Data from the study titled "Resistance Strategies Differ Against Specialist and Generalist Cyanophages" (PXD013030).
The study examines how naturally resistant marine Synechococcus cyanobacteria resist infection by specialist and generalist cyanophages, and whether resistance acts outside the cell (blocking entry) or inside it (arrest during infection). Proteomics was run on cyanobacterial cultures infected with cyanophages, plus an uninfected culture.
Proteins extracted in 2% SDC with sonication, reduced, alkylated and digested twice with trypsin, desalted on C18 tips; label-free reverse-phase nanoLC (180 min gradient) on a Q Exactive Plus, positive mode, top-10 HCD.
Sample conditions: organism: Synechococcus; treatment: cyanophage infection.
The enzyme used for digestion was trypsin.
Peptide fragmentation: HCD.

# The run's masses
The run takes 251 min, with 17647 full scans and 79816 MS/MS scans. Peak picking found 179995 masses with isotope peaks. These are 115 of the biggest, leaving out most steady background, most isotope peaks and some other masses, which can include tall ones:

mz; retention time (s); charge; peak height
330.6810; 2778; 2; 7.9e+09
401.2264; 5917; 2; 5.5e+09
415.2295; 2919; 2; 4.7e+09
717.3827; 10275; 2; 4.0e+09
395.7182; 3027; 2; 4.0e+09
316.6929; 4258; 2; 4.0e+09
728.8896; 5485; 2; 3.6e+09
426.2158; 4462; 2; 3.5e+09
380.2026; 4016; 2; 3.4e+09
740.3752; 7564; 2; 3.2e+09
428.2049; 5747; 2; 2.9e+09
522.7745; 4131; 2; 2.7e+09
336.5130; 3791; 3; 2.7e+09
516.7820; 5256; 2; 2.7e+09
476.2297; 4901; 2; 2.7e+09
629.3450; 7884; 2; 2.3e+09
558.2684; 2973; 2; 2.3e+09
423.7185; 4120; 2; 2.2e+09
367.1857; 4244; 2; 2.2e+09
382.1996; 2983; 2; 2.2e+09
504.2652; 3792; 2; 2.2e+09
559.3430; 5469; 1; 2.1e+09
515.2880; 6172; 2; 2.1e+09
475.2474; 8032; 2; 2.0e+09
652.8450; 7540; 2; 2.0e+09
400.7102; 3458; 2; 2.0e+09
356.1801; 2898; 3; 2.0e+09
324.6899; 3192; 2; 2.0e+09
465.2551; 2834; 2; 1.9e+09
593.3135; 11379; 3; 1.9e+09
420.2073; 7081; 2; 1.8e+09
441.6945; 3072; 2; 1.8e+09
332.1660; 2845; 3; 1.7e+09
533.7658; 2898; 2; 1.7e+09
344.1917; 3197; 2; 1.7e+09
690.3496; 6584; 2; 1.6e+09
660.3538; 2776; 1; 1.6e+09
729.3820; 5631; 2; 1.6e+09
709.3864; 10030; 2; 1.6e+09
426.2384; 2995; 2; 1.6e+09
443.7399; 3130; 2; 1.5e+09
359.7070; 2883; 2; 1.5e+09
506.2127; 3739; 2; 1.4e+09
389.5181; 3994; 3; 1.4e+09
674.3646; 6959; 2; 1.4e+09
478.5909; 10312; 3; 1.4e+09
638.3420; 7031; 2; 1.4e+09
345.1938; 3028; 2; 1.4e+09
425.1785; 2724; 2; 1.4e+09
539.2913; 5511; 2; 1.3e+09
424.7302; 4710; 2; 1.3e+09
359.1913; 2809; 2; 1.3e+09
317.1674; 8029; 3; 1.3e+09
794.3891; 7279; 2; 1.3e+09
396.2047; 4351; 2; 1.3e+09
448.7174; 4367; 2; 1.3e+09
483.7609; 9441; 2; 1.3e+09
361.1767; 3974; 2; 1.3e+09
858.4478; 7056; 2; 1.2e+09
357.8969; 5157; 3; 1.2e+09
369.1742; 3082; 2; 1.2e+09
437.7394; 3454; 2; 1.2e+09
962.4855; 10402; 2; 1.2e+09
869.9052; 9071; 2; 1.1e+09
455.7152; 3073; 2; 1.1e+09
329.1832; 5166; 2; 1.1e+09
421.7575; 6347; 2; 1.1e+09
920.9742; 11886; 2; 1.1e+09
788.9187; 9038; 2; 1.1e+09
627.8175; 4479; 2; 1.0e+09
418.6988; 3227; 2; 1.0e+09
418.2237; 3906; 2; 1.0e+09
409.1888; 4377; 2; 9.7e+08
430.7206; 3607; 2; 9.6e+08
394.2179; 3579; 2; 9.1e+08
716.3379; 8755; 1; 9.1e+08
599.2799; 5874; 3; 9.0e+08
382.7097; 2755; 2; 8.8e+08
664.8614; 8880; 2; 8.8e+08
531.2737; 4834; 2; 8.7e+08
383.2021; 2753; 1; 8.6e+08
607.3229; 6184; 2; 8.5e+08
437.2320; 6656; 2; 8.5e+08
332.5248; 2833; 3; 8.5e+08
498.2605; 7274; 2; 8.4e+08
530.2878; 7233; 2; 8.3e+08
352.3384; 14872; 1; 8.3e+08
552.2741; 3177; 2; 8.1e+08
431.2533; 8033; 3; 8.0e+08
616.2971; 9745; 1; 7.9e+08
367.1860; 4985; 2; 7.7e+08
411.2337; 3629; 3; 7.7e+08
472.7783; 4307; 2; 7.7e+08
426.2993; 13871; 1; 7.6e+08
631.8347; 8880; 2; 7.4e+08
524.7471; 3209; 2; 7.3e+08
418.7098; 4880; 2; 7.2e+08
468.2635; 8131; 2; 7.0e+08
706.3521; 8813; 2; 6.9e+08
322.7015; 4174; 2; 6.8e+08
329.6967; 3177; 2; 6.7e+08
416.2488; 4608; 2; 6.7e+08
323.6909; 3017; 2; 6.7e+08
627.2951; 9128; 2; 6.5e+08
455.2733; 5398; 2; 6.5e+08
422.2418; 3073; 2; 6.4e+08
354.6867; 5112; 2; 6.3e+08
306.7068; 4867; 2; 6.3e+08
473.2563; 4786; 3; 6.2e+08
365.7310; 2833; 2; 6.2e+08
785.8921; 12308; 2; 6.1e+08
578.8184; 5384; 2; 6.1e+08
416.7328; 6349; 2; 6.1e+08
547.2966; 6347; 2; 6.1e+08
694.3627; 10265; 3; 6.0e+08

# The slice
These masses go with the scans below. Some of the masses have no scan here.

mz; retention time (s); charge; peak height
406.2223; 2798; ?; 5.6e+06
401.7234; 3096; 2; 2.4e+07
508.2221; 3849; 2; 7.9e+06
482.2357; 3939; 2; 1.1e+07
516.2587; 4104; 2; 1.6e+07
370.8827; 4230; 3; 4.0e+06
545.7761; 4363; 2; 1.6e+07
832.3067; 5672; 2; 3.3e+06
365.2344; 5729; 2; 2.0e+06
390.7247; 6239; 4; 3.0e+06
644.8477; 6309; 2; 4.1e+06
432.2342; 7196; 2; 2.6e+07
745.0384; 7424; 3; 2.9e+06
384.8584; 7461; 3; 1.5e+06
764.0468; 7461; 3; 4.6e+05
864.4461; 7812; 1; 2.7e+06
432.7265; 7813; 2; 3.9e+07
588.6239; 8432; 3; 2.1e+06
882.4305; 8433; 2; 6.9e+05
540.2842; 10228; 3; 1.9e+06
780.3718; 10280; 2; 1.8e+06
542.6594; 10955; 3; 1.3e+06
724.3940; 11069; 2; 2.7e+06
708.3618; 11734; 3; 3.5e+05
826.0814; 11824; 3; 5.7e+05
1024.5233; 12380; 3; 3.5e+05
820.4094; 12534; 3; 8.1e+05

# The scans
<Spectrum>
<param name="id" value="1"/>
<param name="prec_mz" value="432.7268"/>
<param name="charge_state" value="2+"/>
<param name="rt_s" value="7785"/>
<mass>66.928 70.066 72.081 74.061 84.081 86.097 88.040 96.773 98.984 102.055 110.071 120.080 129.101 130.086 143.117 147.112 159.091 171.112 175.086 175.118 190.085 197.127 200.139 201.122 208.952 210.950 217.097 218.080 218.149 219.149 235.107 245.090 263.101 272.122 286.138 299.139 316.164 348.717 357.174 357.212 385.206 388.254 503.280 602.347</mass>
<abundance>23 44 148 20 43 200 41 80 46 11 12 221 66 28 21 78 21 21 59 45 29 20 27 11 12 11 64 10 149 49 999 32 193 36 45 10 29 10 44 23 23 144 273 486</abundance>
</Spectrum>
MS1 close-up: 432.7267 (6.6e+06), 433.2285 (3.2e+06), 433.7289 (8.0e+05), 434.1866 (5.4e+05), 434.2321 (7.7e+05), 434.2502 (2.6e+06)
Best candidate: DFVN(deam)GLAK (very high)
Matched peaks:
ion	m/z
V immonium	72.081
K-NH3 immonium	84.081
L/I immonium	86.097
a1	88.040
F immonium	120.080
y1-H2O	129.101
y1-NH3	130.086
int. GL-CO	143.117
y1	147.112
int. GL	171.112
y2-H2O	200.139
y2-NH3	201.122
y2	218.149
a2	235.107
b2-H2O	245.090
b2	263.101
int. VN(deam)G	272.122
int. N(deam)GL	286.138
int. N(deam)GLA	357.174
int. VN(deam)GL	385.206
y4	388.254
y5	503.280
y6	602.347

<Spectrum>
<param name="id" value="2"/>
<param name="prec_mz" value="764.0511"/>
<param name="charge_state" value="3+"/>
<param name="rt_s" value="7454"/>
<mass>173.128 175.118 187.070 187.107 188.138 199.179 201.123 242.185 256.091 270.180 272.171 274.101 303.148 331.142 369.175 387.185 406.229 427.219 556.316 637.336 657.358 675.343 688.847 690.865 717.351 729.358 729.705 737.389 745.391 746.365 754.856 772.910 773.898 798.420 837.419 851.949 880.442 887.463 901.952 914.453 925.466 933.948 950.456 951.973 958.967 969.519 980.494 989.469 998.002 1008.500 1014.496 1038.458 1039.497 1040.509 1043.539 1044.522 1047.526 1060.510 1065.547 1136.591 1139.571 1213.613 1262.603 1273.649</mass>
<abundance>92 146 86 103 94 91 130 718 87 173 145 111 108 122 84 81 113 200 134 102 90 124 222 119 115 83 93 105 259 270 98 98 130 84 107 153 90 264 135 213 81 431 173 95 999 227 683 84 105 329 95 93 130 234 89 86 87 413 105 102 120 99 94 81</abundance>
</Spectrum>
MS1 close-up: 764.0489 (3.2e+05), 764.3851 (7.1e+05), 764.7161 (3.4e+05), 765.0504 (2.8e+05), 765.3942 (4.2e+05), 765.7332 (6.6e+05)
Best candidate: (cam)-IC(cam)GEANVLPSSTNPTRPYTR (very low)
Matched peaks:
ion	m/z
y1	175.118
a2	303.148
b2	331.142
y12(2+)	688.847
y13(2+)	745.391
y15(2+)	851.949
y16(2+)	887.463
y18(2+)	980.494
y19(2+)	1060.510
y11-NH3	1262.603

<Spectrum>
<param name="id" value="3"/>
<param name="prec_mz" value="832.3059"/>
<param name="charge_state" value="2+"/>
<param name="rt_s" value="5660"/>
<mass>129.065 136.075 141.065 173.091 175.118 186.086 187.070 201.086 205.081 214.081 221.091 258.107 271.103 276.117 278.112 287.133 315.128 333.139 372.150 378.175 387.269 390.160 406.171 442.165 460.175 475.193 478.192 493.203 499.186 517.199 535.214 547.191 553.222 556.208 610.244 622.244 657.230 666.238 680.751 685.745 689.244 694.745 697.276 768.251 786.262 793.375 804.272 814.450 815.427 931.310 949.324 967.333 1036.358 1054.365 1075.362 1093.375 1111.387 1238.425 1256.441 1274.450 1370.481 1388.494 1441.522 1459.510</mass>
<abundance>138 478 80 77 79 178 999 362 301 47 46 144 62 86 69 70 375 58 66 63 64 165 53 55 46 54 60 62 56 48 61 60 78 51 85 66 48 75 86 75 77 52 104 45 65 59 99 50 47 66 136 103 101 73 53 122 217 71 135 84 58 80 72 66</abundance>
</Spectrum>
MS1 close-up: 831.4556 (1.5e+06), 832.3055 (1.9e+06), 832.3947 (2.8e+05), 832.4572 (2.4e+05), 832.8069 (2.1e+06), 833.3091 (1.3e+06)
Best candidate: GSSGGGGGGDDYSGYGGAEG (very high)
Matched peaks:
ion	m/z
int. GA	129.065
Y immonium	136.075
int. AE-CO	173.091
int. GGA	186.086
y2-H2O	187.070
int. AE	201.086
y2	205.081
b3-H2O	214.081
int. GY	221.091
y3-H2O	258.107
b4-H2O	271.103
y3	276.117
int. GYG	278.112
y4-H2O	315.128
y4	333.139
y5-H2O	372.150
y5	390.160
b7-H2O	442.165
b7	460.175
b8-H2O	499.186
b8	517.199
y6-H2O	535.214
y6	553.222
b9-H2O	556.208
y7	610.244
b10	689.244
y8	697.276
b11-H2O	786.262
b11	804.272
b12-H2O	949.324
b12	967.333
b13-H2O	1036.358
b13	1054.365
b14-H2O	1093.375
b14	1111.387
b15-H2O	1256.441
b15	1274.450
b17-H2O	1370.481
b17	1388.494
b18-H2O	1441.522

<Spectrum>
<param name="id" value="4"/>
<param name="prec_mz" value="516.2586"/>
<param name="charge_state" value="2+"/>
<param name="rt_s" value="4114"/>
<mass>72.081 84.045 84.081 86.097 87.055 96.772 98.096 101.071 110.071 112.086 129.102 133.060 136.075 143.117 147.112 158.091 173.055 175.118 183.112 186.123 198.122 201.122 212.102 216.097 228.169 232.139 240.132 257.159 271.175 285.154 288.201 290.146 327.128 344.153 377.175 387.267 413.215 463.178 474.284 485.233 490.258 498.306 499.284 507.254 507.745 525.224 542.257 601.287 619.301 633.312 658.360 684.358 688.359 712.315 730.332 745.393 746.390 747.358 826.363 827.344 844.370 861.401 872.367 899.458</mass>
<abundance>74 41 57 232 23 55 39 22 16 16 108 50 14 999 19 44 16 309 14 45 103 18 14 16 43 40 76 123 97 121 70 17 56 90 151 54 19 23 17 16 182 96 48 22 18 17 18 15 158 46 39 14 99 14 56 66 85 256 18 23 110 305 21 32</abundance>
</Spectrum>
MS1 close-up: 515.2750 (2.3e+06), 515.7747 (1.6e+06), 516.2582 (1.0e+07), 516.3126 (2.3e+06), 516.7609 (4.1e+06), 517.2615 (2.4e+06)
Best candidate: (cam)-LNQELSDR (high)
Matched peaks:
ion	m/z
E-H2O immonium	84.045
L/I immonium	86.097
N immonium	87.055
Q immonium	101.071
R-NH3 immonium	112.086
a1	143.117
y1-NH3	158.091
y1	175.118
int. LS-H2O	183.112
int. LS	201.122
a2	257.159
b2	285.154
y2	290.146
y3	377.175
b3	413.215
int. NQEL	485.233
y4	490.258
parent-H2O(2+)	507.254
parent-NH3(2+)	507.745
b4-NH3	525.224
b4	542.257
y5-H2O	601.287
y5	619.301
y6-NH3	730.332
y6	747.358
y7-NH3	844.370
y7	861.401

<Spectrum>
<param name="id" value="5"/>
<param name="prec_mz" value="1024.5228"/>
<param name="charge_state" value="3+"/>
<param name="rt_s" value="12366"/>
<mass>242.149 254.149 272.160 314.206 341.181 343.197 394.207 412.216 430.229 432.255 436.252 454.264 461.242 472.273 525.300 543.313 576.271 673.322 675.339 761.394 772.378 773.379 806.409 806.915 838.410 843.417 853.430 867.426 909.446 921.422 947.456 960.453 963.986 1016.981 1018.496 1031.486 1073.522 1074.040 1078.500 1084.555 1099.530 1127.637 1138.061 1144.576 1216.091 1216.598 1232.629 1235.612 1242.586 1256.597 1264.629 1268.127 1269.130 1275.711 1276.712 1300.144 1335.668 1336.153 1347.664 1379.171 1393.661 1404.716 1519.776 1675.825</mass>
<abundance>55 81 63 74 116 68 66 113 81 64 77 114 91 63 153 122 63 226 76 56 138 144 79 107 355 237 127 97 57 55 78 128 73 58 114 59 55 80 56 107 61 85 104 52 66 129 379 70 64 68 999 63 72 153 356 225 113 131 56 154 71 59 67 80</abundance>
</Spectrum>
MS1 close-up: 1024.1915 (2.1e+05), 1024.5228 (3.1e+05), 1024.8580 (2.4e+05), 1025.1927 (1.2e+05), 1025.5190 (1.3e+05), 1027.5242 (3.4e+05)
Best candidate: SLLSAAPGVELIEDPATNRFPM(ox)PTDVTGR with an M+1 precursor (high)
Matched peaks:
ion	m/z
int. PGV	254.149
int. LSA	272.160
b3	314.206
int. LSAA	343.197
y4	432.255
b5-H2O	454.264
b5	472.273
b6-H2O	525.300
b6	543.313
y15-CH4SO(2+)	806.409
y15-CH4SO(2+) isotope	806.915
y15(2+)	838.410
y17(2+)	960.453
y18(2+)	1016.981
parent-NH3(3+)	1018.496
y19(2+)	1073.522
y20(2+)	1138.061
y22(2+)	1216.091
y22(2+) isotope	1216.598
y23-CH4SO(2+)	1232.629
y23(2+)	1264.629
y24(2+)	1300.144
y25(2+)	1335.668
y26(2+)	1379.171
y15	1675.825

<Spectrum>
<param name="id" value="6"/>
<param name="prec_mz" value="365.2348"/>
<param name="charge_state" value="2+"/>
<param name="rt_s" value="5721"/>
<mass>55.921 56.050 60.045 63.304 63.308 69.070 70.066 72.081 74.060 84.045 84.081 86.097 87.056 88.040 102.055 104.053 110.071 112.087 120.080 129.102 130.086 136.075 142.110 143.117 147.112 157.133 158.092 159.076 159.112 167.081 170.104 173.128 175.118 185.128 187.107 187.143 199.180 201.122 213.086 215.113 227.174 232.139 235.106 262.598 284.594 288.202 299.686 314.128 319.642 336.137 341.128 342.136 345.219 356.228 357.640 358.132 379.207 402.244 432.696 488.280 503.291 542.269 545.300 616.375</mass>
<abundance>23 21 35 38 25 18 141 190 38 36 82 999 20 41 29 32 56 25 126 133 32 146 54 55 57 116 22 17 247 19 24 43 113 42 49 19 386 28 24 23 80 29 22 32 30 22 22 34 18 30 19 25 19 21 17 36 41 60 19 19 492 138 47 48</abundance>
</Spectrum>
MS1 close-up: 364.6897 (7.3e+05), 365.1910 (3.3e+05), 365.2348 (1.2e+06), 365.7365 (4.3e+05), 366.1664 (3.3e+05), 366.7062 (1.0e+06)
Best candidate: LITGIGR (very high)
Matched peaks:
ion	m/z
T immonium	74.060
L/I immonium	86.097
R-NH3 immonium	112.087
y1-NH3	158.092
int. TG	159.076
y1	175.118
a2	199.180
y2-NH3	215.113
b2	227.174
y2	232.139
y6-H2O(2+)	299.686
y3	345.219
parent-H2O(2+)	356.228
y4	402.244
y5	503.291
y6	616.375

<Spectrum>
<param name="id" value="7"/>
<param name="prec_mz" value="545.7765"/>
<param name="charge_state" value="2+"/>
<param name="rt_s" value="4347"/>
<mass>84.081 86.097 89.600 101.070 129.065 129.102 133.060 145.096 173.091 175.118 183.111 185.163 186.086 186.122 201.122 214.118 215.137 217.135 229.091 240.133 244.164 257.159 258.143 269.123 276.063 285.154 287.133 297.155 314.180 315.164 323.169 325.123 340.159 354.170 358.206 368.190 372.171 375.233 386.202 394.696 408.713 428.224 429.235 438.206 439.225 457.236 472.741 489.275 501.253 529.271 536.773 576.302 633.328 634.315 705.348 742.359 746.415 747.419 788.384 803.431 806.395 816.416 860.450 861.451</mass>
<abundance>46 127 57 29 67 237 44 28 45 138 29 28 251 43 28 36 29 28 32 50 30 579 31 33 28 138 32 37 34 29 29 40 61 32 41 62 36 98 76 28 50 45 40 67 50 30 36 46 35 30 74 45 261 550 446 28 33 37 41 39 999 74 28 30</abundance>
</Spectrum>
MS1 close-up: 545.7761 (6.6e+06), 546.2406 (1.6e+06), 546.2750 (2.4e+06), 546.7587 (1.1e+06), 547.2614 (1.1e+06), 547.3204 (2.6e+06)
Best candidate: AGGVTASGDLSR (very high)
Matched peaks:
ion	m/z
L/I immonium	86.097
a2	101.070
b2	129.065
int. TA-CO	145.096
int. TA	173.091
y1	175.118
int. VT-H2O	183.111
b3	186.086
int. VT	201.122
int. GGV	214.118
int. GVT-H2O	240.133
a4	257.159
int. GVT	258.143
b4	285.154
int. GGVT	315.164
y3-NH3	358.206
b5-H2O	368.190
y3	375.233
b5	386.202
y8-H2O(2+)	394.696
b6-H2O	439.225
b6	457.236
y10-H2O(2+)	472.741
y11-H2O(2+)	501.253
y5-H2O	529.271
parent-H2O(2+)	536.773
y6	634.315
y7	705.348
y8-H2O	788.384
y8	806.395

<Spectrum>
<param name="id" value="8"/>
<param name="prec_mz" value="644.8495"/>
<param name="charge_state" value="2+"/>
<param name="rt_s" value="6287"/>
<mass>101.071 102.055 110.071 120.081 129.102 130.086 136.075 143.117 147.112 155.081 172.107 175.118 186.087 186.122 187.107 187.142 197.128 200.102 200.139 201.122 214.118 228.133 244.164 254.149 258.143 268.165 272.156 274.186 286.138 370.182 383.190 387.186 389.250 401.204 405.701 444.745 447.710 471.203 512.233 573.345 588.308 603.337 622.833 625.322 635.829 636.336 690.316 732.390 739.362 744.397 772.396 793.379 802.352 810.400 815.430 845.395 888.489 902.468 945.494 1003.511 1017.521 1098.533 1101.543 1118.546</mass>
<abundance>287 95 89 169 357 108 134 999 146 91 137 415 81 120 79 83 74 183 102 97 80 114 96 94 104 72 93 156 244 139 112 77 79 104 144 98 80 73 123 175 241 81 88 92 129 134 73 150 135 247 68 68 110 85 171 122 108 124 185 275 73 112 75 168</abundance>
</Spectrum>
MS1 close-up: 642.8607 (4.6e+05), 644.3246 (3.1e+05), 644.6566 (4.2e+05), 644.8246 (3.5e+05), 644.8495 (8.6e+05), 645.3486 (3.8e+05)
Best candidate: (cam)-ITEVTDELRR (low)
Matched peaks:
ion	m/z
E immonium	102.055
a1	143.117
y1	175.118
a2	244.164
b2-H2O	254.149
b2	272.156
b3-H2O	383.190
b3	401.204
y7(2+)	444.745
y4	573.345
parent-H2O(2+)	635.829
parent-NH3(2+)	636.336
y6-NH3	772.396
b7	845.395
y7	888.489
y8	1017.521
y9-NH3	1101.543

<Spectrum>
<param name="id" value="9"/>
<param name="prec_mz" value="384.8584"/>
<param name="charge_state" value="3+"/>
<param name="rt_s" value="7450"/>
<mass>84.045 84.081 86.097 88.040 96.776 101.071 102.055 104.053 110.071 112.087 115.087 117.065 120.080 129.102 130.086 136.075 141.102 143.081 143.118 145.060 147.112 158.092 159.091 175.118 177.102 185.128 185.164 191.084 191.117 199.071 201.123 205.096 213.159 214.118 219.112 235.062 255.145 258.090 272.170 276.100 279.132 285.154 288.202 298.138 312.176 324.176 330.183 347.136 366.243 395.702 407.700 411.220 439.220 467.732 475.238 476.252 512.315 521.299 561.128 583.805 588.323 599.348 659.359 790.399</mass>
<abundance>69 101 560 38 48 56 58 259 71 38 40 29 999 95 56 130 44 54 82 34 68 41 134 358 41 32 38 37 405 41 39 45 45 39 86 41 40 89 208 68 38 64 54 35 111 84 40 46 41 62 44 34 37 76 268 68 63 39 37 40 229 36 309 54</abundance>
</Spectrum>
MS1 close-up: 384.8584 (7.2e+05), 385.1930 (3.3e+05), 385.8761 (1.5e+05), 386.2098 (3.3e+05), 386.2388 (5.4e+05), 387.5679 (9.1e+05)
Best candidate: AFGSMALYHR (very high)
Matched peaks:
ion	m/z
L/I immonium	86.097
M immonium	104.053
H immonium	110.071
R-NH3 immonium	112.087
int. GS-CO	117.065
F immonium	120.080
Y immonium	136.075
int. GS	145.060
y1-NH3	158.092
y1	175.118
int. FG-CO	177.102
int. AL	185.128
a2	191.117
int. FG	205.096
b2	219.112
int. GSM-H2O	258.090
int. GSM	276.100
y2	312.176
y5(2+)	330.183
int. GSMA	347.136
y6(2+)	395.702
y7(2+)	439.220
y8(2+)	467.732
y3	475.238
y4	588.323
y5	659.359
y6	790.399

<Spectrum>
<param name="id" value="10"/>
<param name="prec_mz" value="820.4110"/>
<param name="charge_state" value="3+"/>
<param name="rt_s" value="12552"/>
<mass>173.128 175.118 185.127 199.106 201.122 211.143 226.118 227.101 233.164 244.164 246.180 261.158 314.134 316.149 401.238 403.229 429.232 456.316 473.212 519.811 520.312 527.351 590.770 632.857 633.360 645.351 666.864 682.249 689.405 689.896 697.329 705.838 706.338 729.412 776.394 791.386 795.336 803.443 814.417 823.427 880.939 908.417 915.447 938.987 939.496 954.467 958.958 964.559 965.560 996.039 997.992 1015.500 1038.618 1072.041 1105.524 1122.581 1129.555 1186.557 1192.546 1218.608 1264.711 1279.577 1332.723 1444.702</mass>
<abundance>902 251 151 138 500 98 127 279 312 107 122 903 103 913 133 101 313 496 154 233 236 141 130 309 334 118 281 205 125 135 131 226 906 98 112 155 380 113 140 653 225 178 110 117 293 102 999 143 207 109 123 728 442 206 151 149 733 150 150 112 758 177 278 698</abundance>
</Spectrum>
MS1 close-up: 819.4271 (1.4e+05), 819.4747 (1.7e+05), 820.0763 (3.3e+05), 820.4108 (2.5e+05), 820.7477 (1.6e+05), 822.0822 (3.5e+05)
Best candidate: SLDLISTFHPELGSGQMLEVER with an M+1 precursor (very high)
Matched peaks:
ion	m/z
a2	173.128
y1	175.118
b2	201.122
b3	316.149
a4	401.238
y3	403.229
b4	429.232
int. STFH	473.212
y5	645.351
y6	776.394
y14(2+)	791.386
y16(2+)	915.447
y17(2+)	958.958
y18(2+)	1015.500
y19(2+)	1072.041
y10	1105.524
y20(2+)	1129.555
y11	1218.608
y13	1444.702

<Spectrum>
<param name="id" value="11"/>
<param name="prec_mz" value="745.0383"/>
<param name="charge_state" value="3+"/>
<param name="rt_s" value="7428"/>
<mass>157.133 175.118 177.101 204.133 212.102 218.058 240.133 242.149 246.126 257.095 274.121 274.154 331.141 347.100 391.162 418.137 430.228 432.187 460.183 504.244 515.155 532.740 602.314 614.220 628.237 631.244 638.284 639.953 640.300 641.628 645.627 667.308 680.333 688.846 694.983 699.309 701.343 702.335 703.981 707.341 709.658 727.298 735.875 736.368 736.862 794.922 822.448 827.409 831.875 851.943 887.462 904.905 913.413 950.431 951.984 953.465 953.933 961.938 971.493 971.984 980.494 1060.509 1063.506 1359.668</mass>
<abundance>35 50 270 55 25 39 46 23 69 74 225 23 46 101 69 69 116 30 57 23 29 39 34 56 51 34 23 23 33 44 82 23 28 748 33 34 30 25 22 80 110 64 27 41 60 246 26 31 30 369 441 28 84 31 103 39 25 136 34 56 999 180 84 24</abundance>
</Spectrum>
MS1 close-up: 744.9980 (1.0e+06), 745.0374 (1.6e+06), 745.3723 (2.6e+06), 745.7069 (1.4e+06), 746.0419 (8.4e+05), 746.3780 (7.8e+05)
Best candidate: IC(cam)GEANVLPSSTNPTRPYTR (high)
Matched peaks:
ion	m/z
y1	175.118
int. NP	212.102
int. C(cam)G	218.058
a2	246.126
b2	274.121
b3	331.141
int. C(cam)GE	347.100
int. C(cam)GEA	418.137
a4	432.187
b4	460.183
b6-NH3	628.237
y12-NH3(2+)	680.333
y12(2+)	688.846
y19(3+)	707.341
b7-NH3	727.298
y14(2+)	794.922
y15(2+)	851.943
y16(2+)	887.462
y17(2+)	951.984
y18-H2O(2+)	971.493
y18-NH3(2+)	971.984
y18(2+)	980.494
y19(2+)	1060.509
y12-NH3	1359.668

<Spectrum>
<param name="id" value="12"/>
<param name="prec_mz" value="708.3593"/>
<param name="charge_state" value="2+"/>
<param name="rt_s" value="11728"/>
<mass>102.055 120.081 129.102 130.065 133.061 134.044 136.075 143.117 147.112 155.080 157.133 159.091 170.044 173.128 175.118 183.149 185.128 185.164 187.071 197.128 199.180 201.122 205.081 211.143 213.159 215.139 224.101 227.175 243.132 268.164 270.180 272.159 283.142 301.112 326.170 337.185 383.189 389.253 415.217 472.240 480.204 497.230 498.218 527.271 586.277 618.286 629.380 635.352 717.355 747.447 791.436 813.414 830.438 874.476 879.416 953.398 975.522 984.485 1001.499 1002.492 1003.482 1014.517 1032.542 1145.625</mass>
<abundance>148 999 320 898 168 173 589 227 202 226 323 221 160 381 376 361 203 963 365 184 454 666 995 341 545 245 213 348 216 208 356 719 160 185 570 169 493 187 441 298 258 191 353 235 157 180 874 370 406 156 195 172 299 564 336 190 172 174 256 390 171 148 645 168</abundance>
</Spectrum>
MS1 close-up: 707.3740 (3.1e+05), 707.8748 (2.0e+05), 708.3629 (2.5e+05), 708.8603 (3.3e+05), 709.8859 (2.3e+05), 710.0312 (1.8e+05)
Best candidate: VIGFN(deam)GQINGPLDA (high)
Matched peaks:
ion	m/z
F immonium	120.081
a2	185.164
y2-H2O	187.071
y2	205.081
b2	213.159
int. GPL	268.164
b3	270.180
int. N(deam)GQ	301.112
int. PLD	326.170
int. GPLD	383.189
y4	415.217
y5	472.240
y6	586.277
b7	717.355
b8-NH3	813.414
b8	830.438
b10	1001.499

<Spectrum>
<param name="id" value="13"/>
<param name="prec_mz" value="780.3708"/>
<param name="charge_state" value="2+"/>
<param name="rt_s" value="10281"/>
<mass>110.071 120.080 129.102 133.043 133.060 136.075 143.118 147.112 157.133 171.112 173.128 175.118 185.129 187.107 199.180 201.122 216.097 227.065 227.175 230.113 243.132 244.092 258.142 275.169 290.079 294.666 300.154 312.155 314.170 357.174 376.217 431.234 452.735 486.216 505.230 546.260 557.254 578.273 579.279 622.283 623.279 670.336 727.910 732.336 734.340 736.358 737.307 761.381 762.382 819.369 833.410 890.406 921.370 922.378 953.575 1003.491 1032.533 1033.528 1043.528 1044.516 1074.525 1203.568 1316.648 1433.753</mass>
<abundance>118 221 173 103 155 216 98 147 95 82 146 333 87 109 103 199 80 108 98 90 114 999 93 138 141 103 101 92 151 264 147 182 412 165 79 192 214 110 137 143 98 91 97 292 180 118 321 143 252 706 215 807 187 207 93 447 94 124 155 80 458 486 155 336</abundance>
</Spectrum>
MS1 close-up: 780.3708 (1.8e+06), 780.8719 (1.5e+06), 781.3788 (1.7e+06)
Best candidate: DQIEALASWDQQR (very high)
Matched peaks:
ion	m/z
int. AL-CO	157.133
y1	175.118
int. AL	185.129
a2	216.097
b2-NH3	227.065
int. IE	243.132
b2	244.092
int. IEA	314.170
b3	357.174
y3	431.234
b4	486.216
y4	546.260
b5	557.254
b6	670.336
y5	732.336
y6	819.369
y7	890.406
y8	1003.491
y9	1074.525
y10	1203.568
y11	1316.648

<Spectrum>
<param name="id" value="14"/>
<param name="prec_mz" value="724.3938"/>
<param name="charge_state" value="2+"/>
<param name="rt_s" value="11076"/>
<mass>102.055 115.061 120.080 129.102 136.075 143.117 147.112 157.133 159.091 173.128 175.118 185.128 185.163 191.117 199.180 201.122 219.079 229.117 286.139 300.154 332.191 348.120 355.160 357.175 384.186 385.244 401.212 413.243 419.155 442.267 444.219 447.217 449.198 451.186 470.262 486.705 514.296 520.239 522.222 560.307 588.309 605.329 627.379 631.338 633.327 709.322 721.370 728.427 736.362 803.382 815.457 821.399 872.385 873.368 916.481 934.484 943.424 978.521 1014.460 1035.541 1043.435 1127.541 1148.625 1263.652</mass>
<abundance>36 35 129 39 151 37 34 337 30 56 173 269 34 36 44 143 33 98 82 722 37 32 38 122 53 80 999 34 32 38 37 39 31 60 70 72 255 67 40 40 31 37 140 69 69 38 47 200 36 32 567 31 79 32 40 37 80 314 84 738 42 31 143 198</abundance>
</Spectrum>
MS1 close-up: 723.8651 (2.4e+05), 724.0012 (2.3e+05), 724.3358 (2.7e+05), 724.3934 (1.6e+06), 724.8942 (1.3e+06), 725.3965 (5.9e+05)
Best candidate: ALDLGYSTLIPER (very high)
Matched peaks:
ion	m/z
E immonium	102.055
Y immonium	136.075
a2	157.133
y1	175.118
b2	185.128
int. LD-CO	201.122
int. LD	229.117
int. DLG	286.139
b3	300.154
y3-NH3	384.186
y3	401.212
a5	442.267
int. DLGY	449.198
b5	470.262
y4	514.296
a6	605.329
y5	627.379
b6	633.327
y6	728.427
b8-H2O	803.382
y7	815.457
b8	821.399
b9-H2O	916.481
b9	934.484
y8	978.521
y9	1035.541
y10	1148.625
y11	1263.652

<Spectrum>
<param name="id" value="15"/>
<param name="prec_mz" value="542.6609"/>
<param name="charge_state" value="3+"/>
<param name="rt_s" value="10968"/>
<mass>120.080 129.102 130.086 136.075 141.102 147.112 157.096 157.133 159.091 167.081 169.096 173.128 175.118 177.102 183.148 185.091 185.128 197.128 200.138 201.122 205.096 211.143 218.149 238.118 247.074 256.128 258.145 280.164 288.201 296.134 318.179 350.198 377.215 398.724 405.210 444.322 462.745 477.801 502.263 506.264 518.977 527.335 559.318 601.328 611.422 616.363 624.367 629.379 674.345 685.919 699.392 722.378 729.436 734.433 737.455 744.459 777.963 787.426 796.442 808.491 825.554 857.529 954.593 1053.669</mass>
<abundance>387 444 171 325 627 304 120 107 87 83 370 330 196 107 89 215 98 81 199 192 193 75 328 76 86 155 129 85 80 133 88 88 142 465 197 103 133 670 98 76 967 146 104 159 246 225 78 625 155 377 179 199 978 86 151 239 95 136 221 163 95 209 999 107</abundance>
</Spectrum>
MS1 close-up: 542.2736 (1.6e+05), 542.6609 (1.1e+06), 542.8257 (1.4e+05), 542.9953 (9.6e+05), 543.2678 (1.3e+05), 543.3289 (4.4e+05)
Best candidate: APSLGFVPLKGDILAK (very high)
Matched peaks:
ion	m/z
F immonium	120.080
y1-H2O	129.102
y1-NH3	130.086
a2	141.102
y1	147.112
int. PS-CO	157.096
int. LA-CO	157.133
int. PS-H2O	167.081
b2	169.096
int. GF-CO	177.102
int. PL-CO	183.148
int. PS	185.091
int. LA	185.128
int. VP	197.128
y2-H2O	200.138
y2-NH3	201.122
int. GF	205.096
int. PL	211.143
y2	218.149
b3-H2O	238.118
b3	256.128
int. SLG	258.145
int. LGF	318.179
int. SLGF	405.210
y9(2+)	477.801
int. PSLGF	502.263
y15(3+)	518.977
y10(2+)	527.335
int. PSLGFV	601.328
y6	616.363
int. PLKGDI	624.367
y12(2+)	629.379
y13(2+)	685.919
y14(2+)	729.436
y7	744.459
y15(2+)	777.963
y9	954.593
y10	1053.669

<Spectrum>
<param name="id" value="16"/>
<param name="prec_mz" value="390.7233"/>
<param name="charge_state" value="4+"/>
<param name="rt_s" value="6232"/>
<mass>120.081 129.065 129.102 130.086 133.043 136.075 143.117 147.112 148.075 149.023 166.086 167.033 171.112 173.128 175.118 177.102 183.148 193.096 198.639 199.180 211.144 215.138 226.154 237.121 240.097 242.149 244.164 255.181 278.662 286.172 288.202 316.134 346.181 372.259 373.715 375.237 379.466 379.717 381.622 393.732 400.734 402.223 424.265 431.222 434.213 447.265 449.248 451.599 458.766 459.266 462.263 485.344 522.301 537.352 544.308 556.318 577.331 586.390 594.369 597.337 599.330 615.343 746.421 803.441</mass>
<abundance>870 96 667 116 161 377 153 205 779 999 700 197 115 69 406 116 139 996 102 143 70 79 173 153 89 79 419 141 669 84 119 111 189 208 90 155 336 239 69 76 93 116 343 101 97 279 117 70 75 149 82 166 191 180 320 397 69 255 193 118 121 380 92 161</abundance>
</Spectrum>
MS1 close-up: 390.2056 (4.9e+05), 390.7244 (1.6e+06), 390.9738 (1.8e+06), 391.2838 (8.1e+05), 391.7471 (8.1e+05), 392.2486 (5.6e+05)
Best candidate: (cam)-YGRPLLGC(cam)TIKPK (moderate)
Matched peaks:
ion	m/z
y1-H2O	129.102
y1-NH3	130.086
C(cam) immonium	133.043
Y immonium	136.075
y1	147.112
a1	193.096
y2-H2O	226.154
y2	244.164
y3	372.259
y6(2+)	373.715
y7(2+)	402.223
int. GRPL	424.265
b3	434.213
y12(3+)	447.265
y8(2+)	458.766
y4	485.344
y5	586.390
y6	746.421
y7	803.441

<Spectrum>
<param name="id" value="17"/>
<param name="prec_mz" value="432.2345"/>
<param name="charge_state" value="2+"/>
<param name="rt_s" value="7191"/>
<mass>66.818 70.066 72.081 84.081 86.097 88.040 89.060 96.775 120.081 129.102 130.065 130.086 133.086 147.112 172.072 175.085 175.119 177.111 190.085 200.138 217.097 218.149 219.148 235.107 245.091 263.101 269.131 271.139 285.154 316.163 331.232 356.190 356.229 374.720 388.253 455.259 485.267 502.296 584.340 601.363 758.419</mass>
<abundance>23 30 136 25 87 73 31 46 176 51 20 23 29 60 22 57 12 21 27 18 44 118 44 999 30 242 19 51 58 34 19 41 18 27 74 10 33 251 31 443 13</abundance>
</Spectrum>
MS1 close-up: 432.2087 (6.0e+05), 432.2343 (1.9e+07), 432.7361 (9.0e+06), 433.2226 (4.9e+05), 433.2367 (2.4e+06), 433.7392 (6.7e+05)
Compared with scan 1, this peptide measures about 0.98 Da lighter. The peaks in common include that scan's b2, y1, y2 and y4. Moved by the same mass: scan 1's y5 to 502.296, y6 to 601.363.
Best candidate: DFVNGLAK (very high)
Matched peaks:
ion	m/z
V immonium	72.081
K-NH3 immonium	84.081
L/I immonium	86.097
a1	88.040
F immonium	120.081
y1-H2O	129.102
y1-NH3	130.086
y1	147.112
int. NG	172.072
y2-H2O	200.138
y2	218.149
a2	235.107
b2-H2O	245.091
b2	263.101
int. VNG	271.139
int. NGL	285.154
y3	331.232
int. NGLA	356.190
y7(2+)	374.720
y4	388.253
y5-NH3	485.267
y5	502.296
y6-NH3	584.340
y6	601.363

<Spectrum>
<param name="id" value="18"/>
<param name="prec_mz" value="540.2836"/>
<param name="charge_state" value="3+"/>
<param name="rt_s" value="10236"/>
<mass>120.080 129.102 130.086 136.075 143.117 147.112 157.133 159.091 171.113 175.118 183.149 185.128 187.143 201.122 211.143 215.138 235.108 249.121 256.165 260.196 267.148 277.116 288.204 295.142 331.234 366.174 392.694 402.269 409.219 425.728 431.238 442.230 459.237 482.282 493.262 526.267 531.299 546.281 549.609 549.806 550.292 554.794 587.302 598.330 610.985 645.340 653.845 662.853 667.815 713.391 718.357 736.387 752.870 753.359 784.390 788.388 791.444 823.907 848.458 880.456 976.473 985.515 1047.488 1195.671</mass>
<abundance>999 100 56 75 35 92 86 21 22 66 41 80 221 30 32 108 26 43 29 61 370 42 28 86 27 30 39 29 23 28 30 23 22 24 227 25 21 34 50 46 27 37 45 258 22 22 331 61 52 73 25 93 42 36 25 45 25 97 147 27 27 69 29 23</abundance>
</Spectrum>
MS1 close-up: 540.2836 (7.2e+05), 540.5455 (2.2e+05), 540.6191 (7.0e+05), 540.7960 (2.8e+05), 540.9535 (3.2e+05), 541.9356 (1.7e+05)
Best candidate: FFEPLHGNFQAALK (very high)
Matched peaks:
ion	m/z
F immonium	120.080
y1-H2O	129.102
y1-NH3	130.086
y1	147.112
int. AL-CO	157.133
int. PL-CO	183.149
int. AL	185.128
int. PL	211.143
int. FE-CO	249.121
int. AAL	256.165
y2	260.196
a2	267.148
int. FE	277.116
b2	295.142
y3	331.234
y4	402.269
y9(2+)	493.262
y10(2+)	549.806
y11(2+)	598.330
y12-H2O(2+)	653.845
y12(2+)	662.853
y13(2+)	736.387
y7	791.444
y8	848.458
y9	985.515

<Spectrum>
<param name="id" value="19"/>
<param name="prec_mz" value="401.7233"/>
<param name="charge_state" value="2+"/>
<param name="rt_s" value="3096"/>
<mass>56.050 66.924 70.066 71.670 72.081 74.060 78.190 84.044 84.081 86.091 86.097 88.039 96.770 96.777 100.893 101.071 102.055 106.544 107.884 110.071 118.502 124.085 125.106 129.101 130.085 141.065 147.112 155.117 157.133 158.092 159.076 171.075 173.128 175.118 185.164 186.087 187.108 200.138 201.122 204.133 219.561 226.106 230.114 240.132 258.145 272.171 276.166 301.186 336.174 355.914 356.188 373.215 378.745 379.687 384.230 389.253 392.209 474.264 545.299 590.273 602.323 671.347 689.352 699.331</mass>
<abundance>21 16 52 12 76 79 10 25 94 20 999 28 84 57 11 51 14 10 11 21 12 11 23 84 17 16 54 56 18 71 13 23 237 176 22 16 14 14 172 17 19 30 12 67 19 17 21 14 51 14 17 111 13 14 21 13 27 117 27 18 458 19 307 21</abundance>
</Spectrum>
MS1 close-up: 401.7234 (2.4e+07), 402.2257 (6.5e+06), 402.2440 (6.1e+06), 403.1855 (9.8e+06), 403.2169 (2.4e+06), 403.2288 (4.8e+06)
Best candidate: ISGALE(cam)R (moderate)
Matched peaks:
ion	m/z
L/I immonium	86.097
y1-NH3	158.092
a2	173.128
y1	175.118
b2	201.122
b3-H2O	240.132
b3	258.145
y6-H2O(2+)	336.174
y3	474.264
y4	545.299
y5	602.323
y6-H2O	671.347
y6	689.352

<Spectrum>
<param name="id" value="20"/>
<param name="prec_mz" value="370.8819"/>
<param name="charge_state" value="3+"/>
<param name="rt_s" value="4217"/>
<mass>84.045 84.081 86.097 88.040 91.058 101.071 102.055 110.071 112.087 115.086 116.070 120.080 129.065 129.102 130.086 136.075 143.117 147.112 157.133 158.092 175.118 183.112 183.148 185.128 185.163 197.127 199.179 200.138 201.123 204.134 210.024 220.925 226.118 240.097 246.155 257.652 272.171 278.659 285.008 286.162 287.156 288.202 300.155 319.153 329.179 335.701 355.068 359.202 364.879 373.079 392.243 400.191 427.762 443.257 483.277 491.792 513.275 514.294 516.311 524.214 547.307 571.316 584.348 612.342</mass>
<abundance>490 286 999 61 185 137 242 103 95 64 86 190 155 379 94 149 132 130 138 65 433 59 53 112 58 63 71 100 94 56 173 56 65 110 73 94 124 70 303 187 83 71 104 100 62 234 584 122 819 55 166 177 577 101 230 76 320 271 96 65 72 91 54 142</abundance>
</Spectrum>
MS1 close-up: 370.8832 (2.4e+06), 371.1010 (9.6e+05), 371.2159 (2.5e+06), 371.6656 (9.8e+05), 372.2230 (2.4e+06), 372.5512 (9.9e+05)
Best candidate: QQALRPIER (very high)
Matched peaks:
ion	m/z
E-H2O immonium	84.045
L/I immonium	86.097
a1	101.071
E immonium	102.055
R-NH3 immonium	112.087
y1-NH3	158.092
y1	175.118
b2-NH3	240.097
y4(2+)	257.652
y5(2+)	335.701
parent-H2O(3+)	364.879
y6(2+)	392.243
y7(2+)	427.762
y8-NH3(2+)	483.277
y8(2+)	491.792
y4	514.294

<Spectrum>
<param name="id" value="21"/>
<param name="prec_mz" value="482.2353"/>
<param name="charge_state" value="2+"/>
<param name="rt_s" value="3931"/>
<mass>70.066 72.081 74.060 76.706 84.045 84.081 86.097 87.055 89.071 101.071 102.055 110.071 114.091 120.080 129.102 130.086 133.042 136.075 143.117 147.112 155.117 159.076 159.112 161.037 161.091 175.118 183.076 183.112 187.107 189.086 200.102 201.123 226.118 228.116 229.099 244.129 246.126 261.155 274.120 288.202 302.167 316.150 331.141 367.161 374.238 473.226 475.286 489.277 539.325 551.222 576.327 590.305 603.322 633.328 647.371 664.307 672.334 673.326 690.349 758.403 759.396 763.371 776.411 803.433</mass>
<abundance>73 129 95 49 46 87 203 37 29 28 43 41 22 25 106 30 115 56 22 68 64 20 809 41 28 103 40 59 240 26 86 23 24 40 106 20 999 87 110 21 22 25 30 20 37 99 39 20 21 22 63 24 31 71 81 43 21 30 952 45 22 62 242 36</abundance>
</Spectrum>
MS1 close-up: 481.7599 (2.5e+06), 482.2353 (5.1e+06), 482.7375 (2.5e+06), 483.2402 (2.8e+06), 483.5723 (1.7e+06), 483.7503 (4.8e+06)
Best candidate: C(cam)IGGSNSIR (very high)
Matched peaks:
ion	m/z
L/I immonium	86.097
N immonium	87.055
a1	133.042
y1	175.118
int. SI-H2O	183.112
int. SI	201.123
a2	246.126
b2	274.120
y2	288.202
b3	331.141
parent-H2O(2+)	473.226
y4	489.277
y6	633.328
y7-H2O	672.334
y7-NH3	673.326
y7	690.349
y8	803.433

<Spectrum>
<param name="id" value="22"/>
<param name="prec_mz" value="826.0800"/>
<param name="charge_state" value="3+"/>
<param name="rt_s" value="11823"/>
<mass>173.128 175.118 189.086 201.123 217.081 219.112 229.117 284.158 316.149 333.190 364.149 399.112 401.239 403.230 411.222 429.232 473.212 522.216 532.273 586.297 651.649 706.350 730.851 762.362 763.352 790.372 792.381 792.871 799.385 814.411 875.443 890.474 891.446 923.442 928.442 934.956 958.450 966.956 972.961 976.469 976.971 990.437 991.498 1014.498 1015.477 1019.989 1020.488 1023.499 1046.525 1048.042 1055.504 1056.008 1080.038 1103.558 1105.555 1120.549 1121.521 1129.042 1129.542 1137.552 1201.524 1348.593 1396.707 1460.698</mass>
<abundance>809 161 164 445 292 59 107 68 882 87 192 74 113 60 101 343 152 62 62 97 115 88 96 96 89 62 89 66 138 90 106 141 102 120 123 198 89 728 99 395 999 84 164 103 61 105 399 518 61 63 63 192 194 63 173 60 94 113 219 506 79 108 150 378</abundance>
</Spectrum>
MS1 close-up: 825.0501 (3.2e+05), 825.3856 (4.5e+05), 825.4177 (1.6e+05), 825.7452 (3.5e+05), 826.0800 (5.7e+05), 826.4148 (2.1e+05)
Best candidate: SLDLISTFHPELGSGQM(ox)LEVER with an M+2 precursor (very high)
Matched peaks:
ion	m/z
a2	173.128
y1	175.118
int. ST	189.086
b2	201.123
int. LD	229.117
b3	316.149
a4	401.239
y3	403.230
b4-H2O	411.222
b4	429.232
int. STFH	473.212
y4	532.273
y13(2+)	730.851
y14-H2O(2+)	790.372
y14(2+)	799.385
y16-CH4SO(2+)	891.446
y16(2+)	923.442
y17-CH4SO(2+)	934.956
y17-NH3(2+)	958.450
y17(2+)	966.956
y18-CH4SO(2+)	991.498
y18-H2O(2+)	1014.498
y18(2+)	1023.499
y19-CH4SO(2+)	1048.042
y19(2+)	1080.038
y20-CH4SO(2+)	1105.555
y10	1121.521
y20-NH3(2+)	1129.042
y20-NH3(2+) isotope	1129.542
y20(2+)	1137.552
y13-CH4SO	1396.707
y13	1460.698

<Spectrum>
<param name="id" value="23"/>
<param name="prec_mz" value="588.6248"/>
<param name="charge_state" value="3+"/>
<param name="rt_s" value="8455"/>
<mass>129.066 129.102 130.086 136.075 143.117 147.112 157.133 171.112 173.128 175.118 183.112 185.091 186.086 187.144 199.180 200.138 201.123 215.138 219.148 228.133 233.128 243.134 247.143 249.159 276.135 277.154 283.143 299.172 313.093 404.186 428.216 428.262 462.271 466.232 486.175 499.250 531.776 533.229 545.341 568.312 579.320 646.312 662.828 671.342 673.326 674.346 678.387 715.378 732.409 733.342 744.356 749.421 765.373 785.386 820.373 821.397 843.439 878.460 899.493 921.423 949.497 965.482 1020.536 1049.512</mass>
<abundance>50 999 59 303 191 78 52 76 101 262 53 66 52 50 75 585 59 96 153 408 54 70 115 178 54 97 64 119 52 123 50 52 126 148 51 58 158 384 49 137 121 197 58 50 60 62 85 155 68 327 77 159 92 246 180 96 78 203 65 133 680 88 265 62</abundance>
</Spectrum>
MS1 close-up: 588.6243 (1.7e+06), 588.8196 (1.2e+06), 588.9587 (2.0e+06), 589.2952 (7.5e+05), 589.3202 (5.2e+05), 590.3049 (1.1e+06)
Best candidate: KLYYFQTSSIENDR (very high)
Matched peaks:
ion	m/z
Y immonium	136.075
y1	175.118
y3	404.186
y4	533.229
b4	568.312
y5	646.312
b5	715.378
y6	733.342
y7	820.373
b6	843.439
y8	921.423

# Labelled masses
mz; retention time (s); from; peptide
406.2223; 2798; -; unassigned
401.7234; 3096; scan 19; ISGALE(cam)R (uncertain)
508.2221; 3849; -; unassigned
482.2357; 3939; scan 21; C(cam)IGGSNSIR
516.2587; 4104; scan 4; (cam)-LNQELSDR
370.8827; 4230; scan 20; QQALRPIER
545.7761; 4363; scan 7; AGGVTASGDLSR
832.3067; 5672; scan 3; GSSGGGGGGDDYSGYGGAEG
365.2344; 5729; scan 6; LITGIGR
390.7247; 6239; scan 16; (cam)-YGRPLLGC(cam)TIKPK (uncertain)
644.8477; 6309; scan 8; (cam)-ITEVTDELRR (uncertain)
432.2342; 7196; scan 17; DFVNGLAK
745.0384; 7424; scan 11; IC(cam)GEANVLPSSTNPTRPYTR
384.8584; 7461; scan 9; AFGSMALYHR
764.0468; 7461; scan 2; (cam)-IC(cam)GEANVLPSSTNPTRPYTR (only a guess)
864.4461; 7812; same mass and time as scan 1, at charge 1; DFVN(deam)GLAK
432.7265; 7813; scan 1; DFVN(deam)GLAK
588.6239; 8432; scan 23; KLYYFQTSSIENDR
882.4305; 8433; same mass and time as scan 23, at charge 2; KLYYFQTSSIENDR
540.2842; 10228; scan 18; FFEPLHGNFQAALK
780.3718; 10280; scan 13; DQIEALASWDQQR
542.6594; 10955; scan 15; APSLGFVPLKGDILAK
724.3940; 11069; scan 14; ALDLGYSTLIPER
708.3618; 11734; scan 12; VIGFN(deam)GQINGPLDA
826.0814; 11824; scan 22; SLDLISTFHPELGSGQM(ox)LEVER with an M+2 precursor
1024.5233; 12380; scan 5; SLLSAAPGVELIEDPATNRFPM(ox)PTDVTGR with an M+1 precursor
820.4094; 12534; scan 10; SLDLISTFHPELGSGQMLEVER with an M+1 precursor